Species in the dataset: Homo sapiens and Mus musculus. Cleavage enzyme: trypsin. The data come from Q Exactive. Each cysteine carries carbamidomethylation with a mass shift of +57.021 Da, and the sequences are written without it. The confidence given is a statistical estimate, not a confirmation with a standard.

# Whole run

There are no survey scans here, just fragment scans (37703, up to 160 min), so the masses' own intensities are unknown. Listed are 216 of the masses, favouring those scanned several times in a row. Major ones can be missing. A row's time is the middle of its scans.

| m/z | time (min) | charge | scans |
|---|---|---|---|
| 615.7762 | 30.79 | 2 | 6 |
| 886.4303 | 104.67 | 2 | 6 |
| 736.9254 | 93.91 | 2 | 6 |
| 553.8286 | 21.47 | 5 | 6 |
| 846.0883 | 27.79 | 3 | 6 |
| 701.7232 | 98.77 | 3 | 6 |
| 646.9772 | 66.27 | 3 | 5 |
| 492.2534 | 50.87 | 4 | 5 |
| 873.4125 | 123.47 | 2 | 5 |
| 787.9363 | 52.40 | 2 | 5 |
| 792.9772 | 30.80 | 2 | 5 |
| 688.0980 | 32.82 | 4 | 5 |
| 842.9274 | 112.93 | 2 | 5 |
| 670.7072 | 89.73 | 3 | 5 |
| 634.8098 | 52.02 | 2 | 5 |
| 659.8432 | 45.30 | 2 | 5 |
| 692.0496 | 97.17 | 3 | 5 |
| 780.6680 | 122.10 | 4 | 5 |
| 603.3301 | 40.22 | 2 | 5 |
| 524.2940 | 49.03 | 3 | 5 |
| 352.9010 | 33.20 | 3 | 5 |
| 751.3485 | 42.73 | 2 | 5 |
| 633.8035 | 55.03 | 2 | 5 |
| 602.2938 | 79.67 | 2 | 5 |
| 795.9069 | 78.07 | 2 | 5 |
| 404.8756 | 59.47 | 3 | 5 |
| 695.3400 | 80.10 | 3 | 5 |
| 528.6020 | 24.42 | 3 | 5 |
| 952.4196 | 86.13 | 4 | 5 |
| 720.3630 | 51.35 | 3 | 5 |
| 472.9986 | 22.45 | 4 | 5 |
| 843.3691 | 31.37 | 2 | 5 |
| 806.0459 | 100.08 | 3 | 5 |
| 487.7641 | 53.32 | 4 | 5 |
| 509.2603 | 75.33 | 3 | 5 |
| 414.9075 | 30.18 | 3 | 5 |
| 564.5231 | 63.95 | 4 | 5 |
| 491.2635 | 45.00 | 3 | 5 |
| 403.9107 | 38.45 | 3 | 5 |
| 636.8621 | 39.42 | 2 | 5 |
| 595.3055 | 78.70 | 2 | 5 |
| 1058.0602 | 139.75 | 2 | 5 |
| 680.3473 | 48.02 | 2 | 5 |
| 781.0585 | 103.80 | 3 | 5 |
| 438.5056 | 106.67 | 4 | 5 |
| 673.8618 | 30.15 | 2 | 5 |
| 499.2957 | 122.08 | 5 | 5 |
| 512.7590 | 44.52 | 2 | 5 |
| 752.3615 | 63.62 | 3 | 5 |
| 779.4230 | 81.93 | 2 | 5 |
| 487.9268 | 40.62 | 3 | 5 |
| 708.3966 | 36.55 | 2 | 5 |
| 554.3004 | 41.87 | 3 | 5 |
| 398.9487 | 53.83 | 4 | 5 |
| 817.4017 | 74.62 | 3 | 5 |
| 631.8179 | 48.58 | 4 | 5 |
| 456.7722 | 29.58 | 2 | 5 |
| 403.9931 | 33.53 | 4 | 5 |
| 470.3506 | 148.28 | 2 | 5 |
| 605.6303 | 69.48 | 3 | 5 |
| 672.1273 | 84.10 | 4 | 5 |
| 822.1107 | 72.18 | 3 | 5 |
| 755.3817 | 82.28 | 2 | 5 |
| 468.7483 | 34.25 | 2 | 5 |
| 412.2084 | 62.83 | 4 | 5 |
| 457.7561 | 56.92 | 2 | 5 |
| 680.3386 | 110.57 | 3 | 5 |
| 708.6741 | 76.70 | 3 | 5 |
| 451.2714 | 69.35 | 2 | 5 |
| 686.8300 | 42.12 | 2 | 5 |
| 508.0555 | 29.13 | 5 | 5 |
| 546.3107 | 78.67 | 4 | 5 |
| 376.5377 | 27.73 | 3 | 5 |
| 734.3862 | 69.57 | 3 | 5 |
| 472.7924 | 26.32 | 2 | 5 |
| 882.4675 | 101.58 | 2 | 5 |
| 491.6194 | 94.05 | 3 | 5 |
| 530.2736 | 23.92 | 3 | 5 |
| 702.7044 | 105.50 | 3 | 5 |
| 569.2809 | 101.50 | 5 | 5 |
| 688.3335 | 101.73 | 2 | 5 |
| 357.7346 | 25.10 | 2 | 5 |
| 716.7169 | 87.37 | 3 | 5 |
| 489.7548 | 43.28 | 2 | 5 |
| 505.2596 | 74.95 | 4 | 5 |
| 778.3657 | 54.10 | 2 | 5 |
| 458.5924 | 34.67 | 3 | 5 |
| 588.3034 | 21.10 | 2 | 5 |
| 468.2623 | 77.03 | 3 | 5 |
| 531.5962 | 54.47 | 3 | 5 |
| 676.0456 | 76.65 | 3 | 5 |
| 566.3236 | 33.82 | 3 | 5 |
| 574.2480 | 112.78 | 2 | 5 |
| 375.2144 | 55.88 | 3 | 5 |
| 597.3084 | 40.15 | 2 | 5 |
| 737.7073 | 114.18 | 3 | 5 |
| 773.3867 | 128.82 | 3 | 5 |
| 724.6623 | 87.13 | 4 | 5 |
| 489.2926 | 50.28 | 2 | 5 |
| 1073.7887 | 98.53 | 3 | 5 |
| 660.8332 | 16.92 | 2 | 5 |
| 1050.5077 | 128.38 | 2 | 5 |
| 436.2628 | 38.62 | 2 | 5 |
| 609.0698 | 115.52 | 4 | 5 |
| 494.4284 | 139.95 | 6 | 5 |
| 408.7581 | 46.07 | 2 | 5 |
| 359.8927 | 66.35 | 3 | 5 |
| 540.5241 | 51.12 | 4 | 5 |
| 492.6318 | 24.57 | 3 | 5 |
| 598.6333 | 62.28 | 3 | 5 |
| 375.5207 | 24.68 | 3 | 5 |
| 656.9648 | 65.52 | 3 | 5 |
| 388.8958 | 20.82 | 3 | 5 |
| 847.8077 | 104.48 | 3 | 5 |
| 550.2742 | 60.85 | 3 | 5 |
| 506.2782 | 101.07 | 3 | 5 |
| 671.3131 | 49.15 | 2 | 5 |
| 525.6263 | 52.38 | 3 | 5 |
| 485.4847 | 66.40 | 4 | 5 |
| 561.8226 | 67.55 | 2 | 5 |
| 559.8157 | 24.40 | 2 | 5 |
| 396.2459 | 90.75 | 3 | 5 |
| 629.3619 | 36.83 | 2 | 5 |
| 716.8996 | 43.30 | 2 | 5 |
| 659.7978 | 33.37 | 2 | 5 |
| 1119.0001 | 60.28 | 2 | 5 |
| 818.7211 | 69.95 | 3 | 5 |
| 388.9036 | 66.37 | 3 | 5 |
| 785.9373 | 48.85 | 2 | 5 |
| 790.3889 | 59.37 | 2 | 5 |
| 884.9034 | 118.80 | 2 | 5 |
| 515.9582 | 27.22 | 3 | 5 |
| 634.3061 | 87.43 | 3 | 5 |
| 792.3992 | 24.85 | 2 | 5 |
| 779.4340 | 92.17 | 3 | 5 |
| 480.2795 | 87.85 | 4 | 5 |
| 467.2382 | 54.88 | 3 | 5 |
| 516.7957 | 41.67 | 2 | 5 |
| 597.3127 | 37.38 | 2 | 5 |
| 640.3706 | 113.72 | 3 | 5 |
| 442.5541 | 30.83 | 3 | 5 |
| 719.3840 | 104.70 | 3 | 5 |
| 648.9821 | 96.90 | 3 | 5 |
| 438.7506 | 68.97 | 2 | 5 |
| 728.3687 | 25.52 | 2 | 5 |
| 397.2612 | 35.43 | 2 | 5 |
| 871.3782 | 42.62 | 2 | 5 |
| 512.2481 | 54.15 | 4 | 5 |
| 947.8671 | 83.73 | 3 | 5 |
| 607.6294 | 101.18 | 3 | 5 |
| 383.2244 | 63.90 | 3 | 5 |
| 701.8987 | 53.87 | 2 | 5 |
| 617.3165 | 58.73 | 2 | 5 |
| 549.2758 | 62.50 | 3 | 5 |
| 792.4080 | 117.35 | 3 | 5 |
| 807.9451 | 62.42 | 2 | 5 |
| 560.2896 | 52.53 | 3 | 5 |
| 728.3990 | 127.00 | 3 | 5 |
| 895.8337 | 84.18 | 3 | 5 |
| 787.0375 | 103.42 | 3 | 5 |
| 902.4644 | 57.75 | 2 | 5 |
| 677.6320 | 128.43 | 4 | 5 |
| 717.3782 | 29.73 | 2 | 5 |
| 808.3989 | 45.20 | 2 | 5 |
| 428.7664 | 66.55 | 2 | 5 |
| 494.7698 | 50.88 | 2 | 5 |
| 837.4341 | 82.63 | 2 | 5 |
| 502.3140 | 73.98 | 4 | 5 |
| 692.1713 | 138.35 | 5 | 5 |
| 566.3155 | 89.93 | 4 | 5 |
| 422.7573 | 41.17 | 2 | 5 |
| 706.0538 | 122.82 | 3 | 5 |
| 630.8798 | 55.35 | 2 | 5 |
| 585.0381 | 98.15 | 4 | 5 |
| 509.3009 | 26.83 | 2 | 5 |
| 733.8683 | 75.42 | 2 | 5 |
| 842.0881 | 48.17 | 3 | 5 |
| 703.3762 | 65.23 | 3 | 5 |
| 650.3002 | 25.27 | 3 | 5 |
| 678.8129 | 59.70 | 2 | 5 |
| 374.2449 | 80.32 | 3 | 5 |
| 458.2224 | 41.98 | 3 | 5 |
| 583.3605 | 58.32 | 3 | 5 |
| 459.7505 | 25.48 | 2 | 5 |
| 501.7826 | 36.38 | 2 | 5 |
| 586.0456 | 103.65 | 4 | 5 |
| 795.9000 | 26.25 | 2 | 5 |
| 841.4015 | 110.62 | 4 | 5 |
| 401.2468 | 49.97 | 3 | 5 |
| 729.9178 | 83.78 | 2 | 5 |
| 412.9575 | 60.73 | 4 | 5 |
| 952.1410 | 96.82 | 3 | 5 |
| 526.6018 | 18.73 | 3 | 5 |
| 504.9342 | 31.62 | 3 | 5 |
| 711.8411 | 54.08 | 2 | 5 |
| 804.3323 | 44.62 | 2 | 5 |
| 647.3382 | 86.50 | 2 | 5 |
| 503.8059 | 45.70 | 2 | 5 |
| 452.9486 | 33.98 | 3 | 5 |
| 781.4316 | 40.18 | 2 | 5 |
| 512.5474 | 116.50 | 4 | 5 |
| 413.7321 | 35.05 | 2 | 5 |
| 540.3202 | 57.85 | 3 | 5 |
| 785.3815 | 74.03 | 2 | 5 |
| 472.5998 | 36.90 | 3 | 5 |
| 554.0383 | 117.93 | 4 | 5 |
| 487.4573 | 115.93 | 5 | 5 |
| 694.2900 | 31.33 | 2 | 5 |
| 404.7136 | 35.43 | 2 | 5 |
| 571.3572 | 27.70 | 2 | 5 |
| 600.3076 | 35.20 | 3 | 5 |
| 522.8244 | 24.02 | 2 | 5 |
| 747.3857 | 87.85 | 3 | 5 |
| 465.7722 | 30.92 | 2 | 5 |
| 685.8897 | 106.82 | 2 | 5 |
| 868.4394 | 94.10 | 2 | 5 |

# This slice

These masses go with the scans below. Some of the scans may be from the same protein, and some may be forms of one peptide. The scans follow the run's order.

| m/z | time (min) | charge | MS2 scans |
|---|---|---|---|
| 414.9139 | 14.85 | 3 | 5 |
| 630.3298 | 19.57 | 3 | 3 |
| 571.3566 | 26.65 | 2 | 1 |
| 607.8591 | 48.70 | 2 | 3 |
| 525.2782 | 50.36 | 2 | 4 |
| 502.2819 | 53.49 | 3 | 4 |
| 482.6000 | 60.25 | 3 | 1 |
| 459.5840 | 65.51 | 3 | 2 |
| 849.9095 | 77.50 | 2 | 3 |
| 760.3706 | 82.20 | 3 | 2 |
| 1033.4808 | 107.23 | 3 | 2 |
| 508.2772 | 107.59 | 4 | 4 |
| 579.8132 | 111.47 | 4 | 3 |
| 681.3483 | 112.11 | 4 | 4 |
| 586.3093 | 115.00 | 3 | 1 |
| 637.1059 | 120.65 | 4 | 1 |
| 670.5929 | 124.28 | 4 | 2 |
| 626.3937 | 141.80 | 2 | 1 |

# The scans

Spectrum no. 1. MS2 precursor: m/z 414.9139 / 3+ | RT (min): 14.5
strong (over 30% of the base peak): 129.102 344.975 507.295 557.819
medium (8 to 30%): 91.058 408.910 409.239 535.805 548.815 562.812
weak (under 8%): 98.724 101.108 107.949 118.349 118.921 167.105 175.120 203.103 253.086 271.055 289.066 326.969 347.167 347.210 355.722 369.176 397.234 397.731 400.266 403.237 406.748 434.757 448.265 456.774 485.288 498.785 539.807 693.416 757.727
Best candidate: KTTTTPGRKPR (prob. 99%)
Fragment annotation: 557.819 [y10++] | 507.295 [y9++] | 409.239 [prec-NH3+++] | 548.815 [y10-H2O++] | 408.910 [prec-H2O+++] | 456.774 [y8++] | 355.722 [y6++] | 498.785 [y9-NH3++] | 693.416 [y6-NH3+] | 347.210 [y6-NH3++] | 203.103 [internal-TT] | 448.265 [y8-NH3++] | 397.731 [y7-NH3++] | 400.266 [y3+] | 101.108 [a1+] | 175.120 [y1+]

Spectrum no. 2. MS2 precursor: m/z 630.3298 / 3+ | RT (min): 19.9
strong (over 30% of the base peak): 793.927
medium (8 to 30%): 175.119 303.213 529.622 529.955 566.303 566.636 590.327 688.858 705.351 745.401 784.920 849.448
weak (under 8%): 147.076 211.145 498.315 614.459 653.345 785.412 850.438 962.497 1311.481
Best candidate: SSQPLASKQEKDGTEKR (prob. 99%)
Fragment annotation: 793.927 [y14++] | 688.858 [y12++] | 745.401 [y13++] | 529.955 [y14+++ isotope] | 529.622 [y14+++] | 303.213 [y2+] | 705.351 [y6+] | 175.119 [y1+] | 590.327 [y5+] | 849.448 [y15-NH3++] | 784.920 [y14-H2O++] | 785.412 [y14-NH3++] | 653.345 [y11++] | 962.497 [y8+] | 211.145 [internal-PL] | 147.076 [a2+]

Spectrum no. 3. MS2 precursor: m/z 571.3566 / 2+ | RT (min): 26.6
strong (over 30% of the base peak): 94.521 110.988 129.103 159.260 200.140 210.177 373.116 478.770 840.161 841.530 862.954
Best candidate: AKTPVTLKQR (prob. 60%) / none of these (prob. 40%)
Fragment annotation: 841.530 [y7+] | 200.140 [b2+]

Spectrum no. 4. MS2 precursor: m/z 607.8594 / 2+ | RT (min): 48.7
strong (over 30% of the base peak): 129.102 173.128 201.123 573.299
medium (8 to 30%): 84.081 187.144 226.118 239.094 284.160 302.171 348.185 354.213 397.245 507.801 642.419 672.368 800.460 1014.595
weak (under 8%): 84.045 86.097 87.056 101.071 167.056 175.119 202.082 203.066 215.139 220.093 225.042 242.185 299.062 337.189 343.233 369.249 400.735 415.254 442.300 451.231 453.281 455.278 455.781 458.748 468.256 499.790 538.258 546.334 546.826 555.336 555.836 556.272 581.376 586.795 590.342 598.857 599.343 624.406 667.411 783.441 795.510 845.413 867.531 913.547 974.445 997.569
Best candidate: TVTIKVPQKNS (prob. 99%)
Fragment annotation: 173.128 [a2+] | 201.123 [b2+] | 573.299 [y5+] | 302.171 [b3+] | 1014.595 [y9+] | 354.213 [internal-PQK] | 284.160 [b3-H2O+] | 642.419 [b6+] | 187.144 [internal-TI-CO] | 800.460 [y7+] | 226.118 [internal-PQ] | 672.368 [y6+] | 507.801 [y9++] | 397.245 [b4-H2O+] | 84.081 [immonium K-NH3] | 348.185 [y3+] | 220.093 [y2+] | 913.547 [y8+] | 442.300 [internal-VTIK] | 556.272 [y5-NH3+] | 599.343 [prec-NH3++] | 624.406 [b6-H2O+] | 997.569 [y9-NH3+] | 86.097 [immonium L/I] | 203.066 [y2-NH3+] | 453.281 [internal-KVPQ] | 555.836 [b10++ isotope] | 343.233 [internal-TIK] | 546.826 [b10-NH3++] | 101.071 [immonium Q] | 400.735 [y7++] | 242.185 [internal-IK] | 468.256 [internal-PQKN] | 783.441 [y7-NH3+] | 555.336 [b10++] | 215.139 [internal-TI] | 87.056 [immonium N] | 202.082 [y2-H2O+] | 867.531 [b8+] | 415.254 [b4+] | 546.334 [b10-H2O++] | 598.857 [prec-H2O++] | 84.045 [immonium Q-NH3]

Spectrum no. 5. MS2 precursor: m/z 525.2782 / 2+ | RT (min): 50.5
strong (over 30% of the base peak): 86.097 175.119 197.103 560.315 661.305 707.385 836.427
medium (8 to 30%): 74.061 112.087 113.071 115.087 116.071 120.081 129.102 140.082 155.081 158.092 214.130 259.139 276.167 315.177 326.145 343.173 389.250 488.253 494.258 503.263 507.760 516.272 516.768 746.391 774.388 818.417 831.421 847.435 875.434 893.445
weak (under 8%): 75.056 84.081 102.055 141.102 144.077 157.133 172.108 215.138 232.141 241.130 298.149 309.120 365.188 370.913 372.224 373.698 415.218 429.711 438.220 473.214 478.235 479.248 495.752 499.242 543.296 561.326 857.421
Best candidate: GREFGNLTR (prob. 99%)
Fragment annotation: 175.119 [y1+] | 197.103 [b2-NH3+] | 707.385 [y6+] | 836.427 [y7+] | 661.305 [b6+] | 86.097 [immonium L/I] | 560.315 [y5+] | 259.139 [y2-NH3+] | 516.768 [prec-NH3++] | 774.388 [b7+] | 214.130 [b2+] | 158.092 [y1-NH3+] | 326.145 [b3-NH3+] | 488.253 [y8-NH3++] | 875.434 [b8+] | 516.272 [prec-H2O++] | 746.391 [a7+] | 276.167 [y2+] | 74.061 [immonium T] | 112.087 [immonium R-NH3] | 120.081 [immonium F] | 389.250 [y3+] | 315.177 [a3+] | 818.417 [y7-H2O+] | 343.173 [b3+] | 438.220 [b8++] | 857.421 [b8-H2O+] | 102.055 [immonium E] | 215.138 [internal-LT] | 429.711 [b8-NH3++] | 372.224 [y3-NH3+] | 473.214 [b4-NH3+]

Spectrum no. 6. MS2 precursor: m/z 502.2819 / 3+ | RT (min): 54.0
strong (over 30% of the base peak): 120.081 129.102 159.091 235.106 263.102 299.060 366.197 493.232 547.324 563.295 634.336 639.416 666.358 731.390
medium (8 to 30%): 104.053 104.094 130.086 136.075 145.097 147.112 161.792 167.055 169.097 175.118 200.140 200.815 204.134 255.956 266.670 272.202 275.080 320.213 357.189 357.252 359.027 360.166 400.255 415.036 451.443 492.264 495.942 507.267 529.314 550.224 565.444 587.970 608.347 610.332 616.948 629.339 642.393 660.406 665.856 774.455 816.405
Best candidate: KATVFLNPAACKGK (prob. 99%)
Fragment annotation: 129.102 [y1-H2O+] | 366.197 [y7++] | 731.390 [y7+] | 547.324 [b5+] | 563.295 [y5+] | 120.081 [immonium F] | 634.336 [y6+] | 204.134 [y2+] | 774.455 [b7+] | 400.255 [b4+] | 529.314 [b5-H2O+] | 147.112 [y1+] | 200.140 [b2+] | 660.406 [b6+] | 642.393 [b6-H2O+] | 130.086 [y1-NH3+] | 492.264 [y4+]

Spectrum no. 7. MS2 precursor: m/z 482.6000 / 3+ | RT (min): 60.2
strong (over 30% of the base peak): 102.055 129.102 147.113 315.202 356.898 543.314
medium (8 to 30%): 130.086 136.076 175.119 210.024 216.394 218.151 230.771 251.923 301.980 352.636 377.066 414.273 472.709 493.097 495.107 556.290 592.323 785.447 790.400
Best candidate: TKLGSSSEIEVPAK (prob. 99%)
Fragment annotation: 315.202 [y3+] | 129.102 [y1-H2O+] | 147.113 [y1+] | 102.055 [immonium E] | 543.314 [y5+] | 414.273 [y4+] | 785.447 [y7+] | 130.086 [y1-NH3+] | 790.400 [b8+] | 218.151 [y2+]

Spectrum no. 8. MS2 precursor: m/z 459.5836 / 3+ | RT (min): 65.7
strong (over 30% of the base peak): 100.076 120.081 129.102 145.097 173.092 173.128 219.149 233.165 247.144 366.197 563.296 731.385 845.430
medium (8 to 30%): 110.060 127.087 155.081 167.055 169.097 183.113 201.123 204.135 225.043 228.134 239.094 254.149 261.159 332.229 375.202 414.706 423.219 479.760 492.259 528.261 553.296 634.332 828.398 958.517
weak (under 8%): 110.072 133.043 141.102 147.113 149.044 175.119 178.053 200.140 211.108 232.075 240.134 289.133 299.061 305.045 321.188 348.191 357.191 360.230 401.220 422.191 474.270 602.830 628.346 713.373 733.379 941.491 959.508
Against scan 6, the neutral mass is about 128.09 Da lighter. Recurring here: that scan's y1+, y2+, y4+, y5+, y6+, y7+ and y7++.
Best candidate: ATVFLNPAACKGK (prob. 99%)
Fragment annotation: 731.385 [y7+] | 120.081 [immonium F] | 145.097 [a2+] | 366.197 [y7++] | 247.144 [internal-VF] | 233.165 [internal-FL-CO] | 173.092 [b2+] | 173.128 [internal-TV-CO] | 219.149 [internal-VF-CO] | 845.430 [y8+] | 129.102 [y1-H2O+] | 563.296 [y5+] | 261.159 [internal-FL] | 254.149 [b3-H2O+] | 423.219 [y8++] | 228.134 [internal-LN] | 553.296 [y10++] | 634.332 [y6+] | 375.202 [internal-FLN] | 492.259 [y4+] | 201.123 [internal-TV] | 958.517 [y9+] | 155.081 [b2-H2O+] | 528.261 [internal-PAACK] | 183.113 [internal-TV-H2O] | 479.760 [y9++] | 204.135 [y2+] | 828.398 [y8-NH3+] | 169.097 [internal-PA] | 414.706 [y8-NH3++] | 332.229 [y3+] | 602.830 [y11++] | 628.346 [b6-H2O+] | 289.133 [internal-CK] | 474.270 [internal-VFLN] | 141.102 [internal-PA-CO] | 360.230 [internal-VFL] | 240.134 [internal-PAA] | 200.140 [internal-LN-CO] | 348.191 [internal-TVF] | 147.113 [y1+] | 941.491 [y9-NH3+] | 401.220 [b4-H2O+] | 232.075 [internal-AC] | 133.043 [immonium C(cam)]

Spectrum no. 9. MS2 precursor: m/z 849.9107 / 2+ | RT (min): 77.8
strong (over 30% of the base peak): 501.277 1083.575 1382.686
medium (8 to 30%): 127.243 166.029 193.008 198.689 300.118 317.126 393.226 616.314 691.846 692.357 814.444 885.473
Best candidate: MGQPSDPTAVVDPQTR (prob. 90%)
Fragment annotation: 501.277 [y4+] | 1083.575 [y10+] | 1382.686 [y13+] | 691.846 [y13++] | 317.126 [b3+] | 300.118 [internal-PSD] | 814.444 [y7+] | 885.473 [y8+]

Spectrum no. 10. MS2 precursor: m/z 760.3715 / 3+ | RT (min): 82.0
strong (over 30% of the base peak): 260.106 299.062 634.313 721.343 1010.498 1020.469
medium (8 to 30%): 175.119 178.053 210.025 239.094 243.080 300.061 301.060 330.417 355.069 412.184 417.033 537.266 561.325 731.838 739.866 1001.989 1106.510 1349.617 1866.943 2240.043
Best candidate: MQNDSILKSELGNQSPSTSSR (prob. 90%)
Fragment annotation: 634.313 [y6+] | 721.343 [y7+] | 1010.498 [y19++] | 1020.469 [y10+] | 260.106 [b2+] | 1349.617 [y13+] | 243.080 [b2-NH3+] | 175.119 [y1+] | 1001.989 [y19-NH3++] | 537.266 [y5+]

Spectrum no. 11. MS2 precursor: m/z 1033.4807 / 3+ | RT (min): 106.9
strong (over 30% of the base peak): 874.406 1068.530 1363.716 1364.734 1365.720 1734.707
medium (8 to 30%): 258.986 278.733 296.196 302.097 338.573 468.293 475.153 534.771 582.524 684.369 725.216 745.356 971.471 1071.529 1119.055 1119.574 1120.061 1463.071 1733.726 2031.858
Best candidate: unidentified

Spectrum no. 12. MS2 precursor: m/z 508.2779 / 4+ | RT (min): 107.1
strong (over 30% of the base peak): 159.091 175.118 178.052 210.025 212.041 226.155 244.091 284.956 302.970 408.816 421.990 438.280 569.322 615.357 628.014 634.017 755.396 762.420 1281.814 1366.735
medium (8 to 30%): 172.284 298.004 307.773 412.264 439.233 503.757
Best candidate: unassigned

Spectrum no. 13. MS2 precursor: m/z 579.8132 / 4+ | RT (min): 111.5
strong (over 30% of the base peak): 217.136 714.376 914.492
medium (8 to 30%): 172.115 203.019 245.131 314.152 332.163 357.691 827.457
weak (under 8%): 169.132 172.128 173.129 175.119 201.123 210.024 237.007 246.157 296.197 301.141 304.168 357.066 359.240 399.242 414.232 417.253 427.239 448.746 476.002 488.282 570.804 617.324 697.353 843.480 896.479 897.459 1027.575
Best candidate: DTLDNDIM(ox)LIKLSSPAVINAR as its M+1 isotope (prob. 80%) / none of these (prob. 20%)
Fragment annotation: 914.492 [y9+] | 827.457 [y8+] | 1027.575 [y10+] | 175.119 [y1+] | 414.232 [y8++] | 896.479 [y9-H2O+] | 246.157 [y2+] | 897.459 [y9-NH3+] | 448.746 [y9-H2O++]

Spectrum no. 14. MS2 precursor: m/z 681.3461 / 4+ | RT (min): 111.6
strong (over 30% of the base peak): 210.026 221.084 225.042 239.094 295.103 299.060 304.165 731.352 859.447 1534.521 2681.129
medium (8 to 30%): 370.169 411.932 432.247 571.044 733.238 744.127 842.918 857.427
Best candidate: unknown

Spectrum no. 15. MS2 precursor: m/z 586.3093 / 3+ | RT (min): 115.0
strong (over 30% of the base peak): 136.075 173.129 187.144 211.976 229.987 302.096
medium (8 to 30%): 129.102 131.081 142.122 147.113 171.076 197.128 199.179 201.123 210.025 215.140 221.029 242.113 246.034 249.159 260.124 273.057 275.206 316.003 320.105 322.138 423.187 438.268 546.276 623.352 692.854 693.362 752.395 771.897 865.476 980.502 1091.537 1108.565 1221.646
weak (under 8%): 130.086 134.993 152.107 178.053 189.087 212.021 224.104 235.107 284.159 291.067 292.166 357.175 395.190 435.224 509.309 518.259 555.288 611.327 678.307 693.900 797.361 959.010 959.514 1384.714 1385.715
Best candidate: ITSAYLQDIENAYKK (prob. 99%)
Fragment annotation: 136.075 [immonium Y] | 187.144 [a2+] | 980.502 [y8+] | 322.138 [internal-SAY] | 1108.565 [y9+] | 129.102 [y1-H2O+] | 215.140 [b2+] | 1221.646 [y10+] | 752.395 [y6+] | 242.113 [internal-TSA-H2O] | 1091.537 [y9-NH3+] | 865.476 [y7+] | 623.352 [y5+] | 546.276 [y9-NH3++] | 260.124 [internal-TSA] | 197.128 [b2-H2O+] | 771.897 [y13++] | 147.113 [y1+] | 423.187 [internal-TSAY] | 438.268 [y3+] | 275.206 [y2+] | 692.854 [y11++] | 435.224 [internal-SAYL] | 611.327 [y10++] | 130.086 [y1-NH3+] | 1385.715 [y11+ isotope] | 509.309 [y4+] | 1384.714 [y11+] | 357.175 [internal-LQD] | 284.159 [b3-H2O+] | 518.259 [b5-H2O+]

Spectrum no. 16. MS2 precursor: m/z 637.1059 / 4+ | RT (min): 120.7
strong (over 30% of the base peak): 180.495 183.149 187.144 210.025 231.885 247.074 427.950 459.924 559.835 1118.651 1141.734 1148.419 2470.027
Best candidate: MDTLPIQKQEQIPLTYIVEKR as its M+2 isotope (prob. 60%) / none of these (prob. 40%)
Fragment annotation: 1118.651 [y9+] | 559.835 [y9++] | 247.074 [b2+]

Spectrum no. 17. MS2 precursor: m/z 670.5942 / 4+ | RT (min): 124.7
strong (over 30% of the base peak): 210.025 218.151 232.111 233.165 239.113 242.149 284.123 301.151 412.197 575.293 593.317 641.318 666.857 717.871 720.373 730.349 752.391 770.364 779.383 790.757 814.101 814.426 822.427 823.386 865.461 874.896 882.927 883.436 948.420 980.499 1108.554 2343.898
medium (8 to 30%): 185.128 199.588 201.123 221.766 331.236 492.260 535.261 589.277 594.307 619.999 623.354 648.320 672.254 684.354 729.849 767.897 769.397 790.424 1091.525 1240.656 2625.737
Relative to scan 15, this peptide measures about 922.44 Da heavier. Shared peaks include scan 15's y5+, y6+, y7+, y8+ and y9+.
Best candidate: KGDPHEMKITSAYLQDIENAYKK (prob. 90%)
Fragment annotation: 980.499 [y8+] | 301.151 [b3+] | 730.349 [b13++ isotope] | 865.461 [y7+] | 1108.554 [y9+] | 822.427 [y14++] | 752.391 [y6+] | 284.123 [b3-NH3+] | 729.849 [b13++] | 535.261 [b5+] | 1091.525 [y9-NH3+] | 648.320 [b12++] | 623.354 [y5+] | 684.354 [y11-NH3++]

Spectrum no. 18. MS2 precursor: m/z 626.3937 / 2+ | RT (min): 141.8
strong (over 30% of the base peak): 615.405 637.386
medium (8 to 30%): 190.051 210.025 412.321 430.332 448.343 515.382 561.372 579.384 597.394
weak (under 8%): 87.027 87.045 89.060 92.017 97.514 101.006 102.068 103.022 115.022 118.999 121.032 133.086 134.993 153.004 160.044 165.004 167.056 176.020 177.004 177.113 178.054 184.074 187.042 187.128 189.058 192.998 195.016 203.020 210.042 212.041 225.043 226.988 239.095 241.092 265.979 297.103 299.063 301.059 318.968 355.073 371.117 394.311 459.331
Best candidate: no peptide assigned

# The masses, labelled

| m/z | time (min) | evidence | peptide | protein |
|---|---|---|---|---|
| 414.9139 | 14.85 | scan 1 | KTTTTPGRKPR | HMGA1 |
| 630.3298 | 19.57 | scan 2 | SSQPLASKQEKDGTEKR | HMGA1 |
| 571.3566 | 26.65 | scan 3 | AKTPVTLKQR (uncertain) | TMPO, if the peptide is right |
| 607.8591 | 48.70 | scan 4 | TVTIKVPQKNS | ALDH1B1 |
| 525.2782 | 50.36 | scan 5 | GREFGNLTR | UQCRQ |
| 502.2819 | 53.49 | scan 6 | KATVFLNPAACKGK | AGK |
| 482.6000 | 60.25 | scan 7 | TKLGSSSEIEVPAK | APOOL |
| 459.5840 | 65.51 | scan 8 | ATVFLNPAACKGK | AGK |
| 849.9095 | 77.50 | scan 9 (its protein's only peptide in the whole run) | MGQPSDPTAVVDPQTR | CHDH (rests on one peptide) |
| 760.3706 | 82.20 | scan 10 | MQNDSILKSELGNQSPSTSSR | TOR1AIP1 |
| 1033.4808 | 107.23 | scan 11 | unknown | - |
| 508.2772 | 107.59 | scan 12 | unknown | - |
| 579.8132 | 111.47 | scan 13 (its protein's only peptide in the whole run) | DTLDNDIM(ox)LIKLSSPAVINAR as its M+1 isotope (uncertain) | PRSS3, if the peptide is right (rests on one peptide) |
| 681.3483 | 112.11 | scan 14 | unknown | - |
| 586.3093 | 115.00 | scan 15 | ITSAYLQDIENAYKK | NDUFA10 |
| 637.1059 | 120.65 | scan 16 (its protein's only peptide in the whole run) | MDTLPIQKQEQIPLTYIVEKR as its M+2 isotope (uncertain) | OMA1, if the peptide is right (rests on one peptide) |
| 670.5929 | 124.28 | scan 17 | KGDPHEMKITSAYLQDIENAYKK | NDUFA10 |
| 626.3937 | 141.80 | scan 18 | unknown | - |

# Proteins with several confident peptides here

- Scans 1 and 2: 2 peptides of High mobility group protein HMG-I/HMG-Y (HMGA1, P17096). These scans cover residues 8-24 and 74-84 of its 107 residues.
- Scans 6 and 8: 2 peptides of Acylglycerol kinase, mitochondrial (AGK, Q53H12). These scans cover residues 62-75 of its 422 residues.
- Scans 15 and 17: 2 peptides of NADH dehydrogenase [ubiquinone] 1 alpha subcomplex subunit 10, mitochondrial (NDUFA10, O95299). These scans cover residues 221-243 of its 355 residues.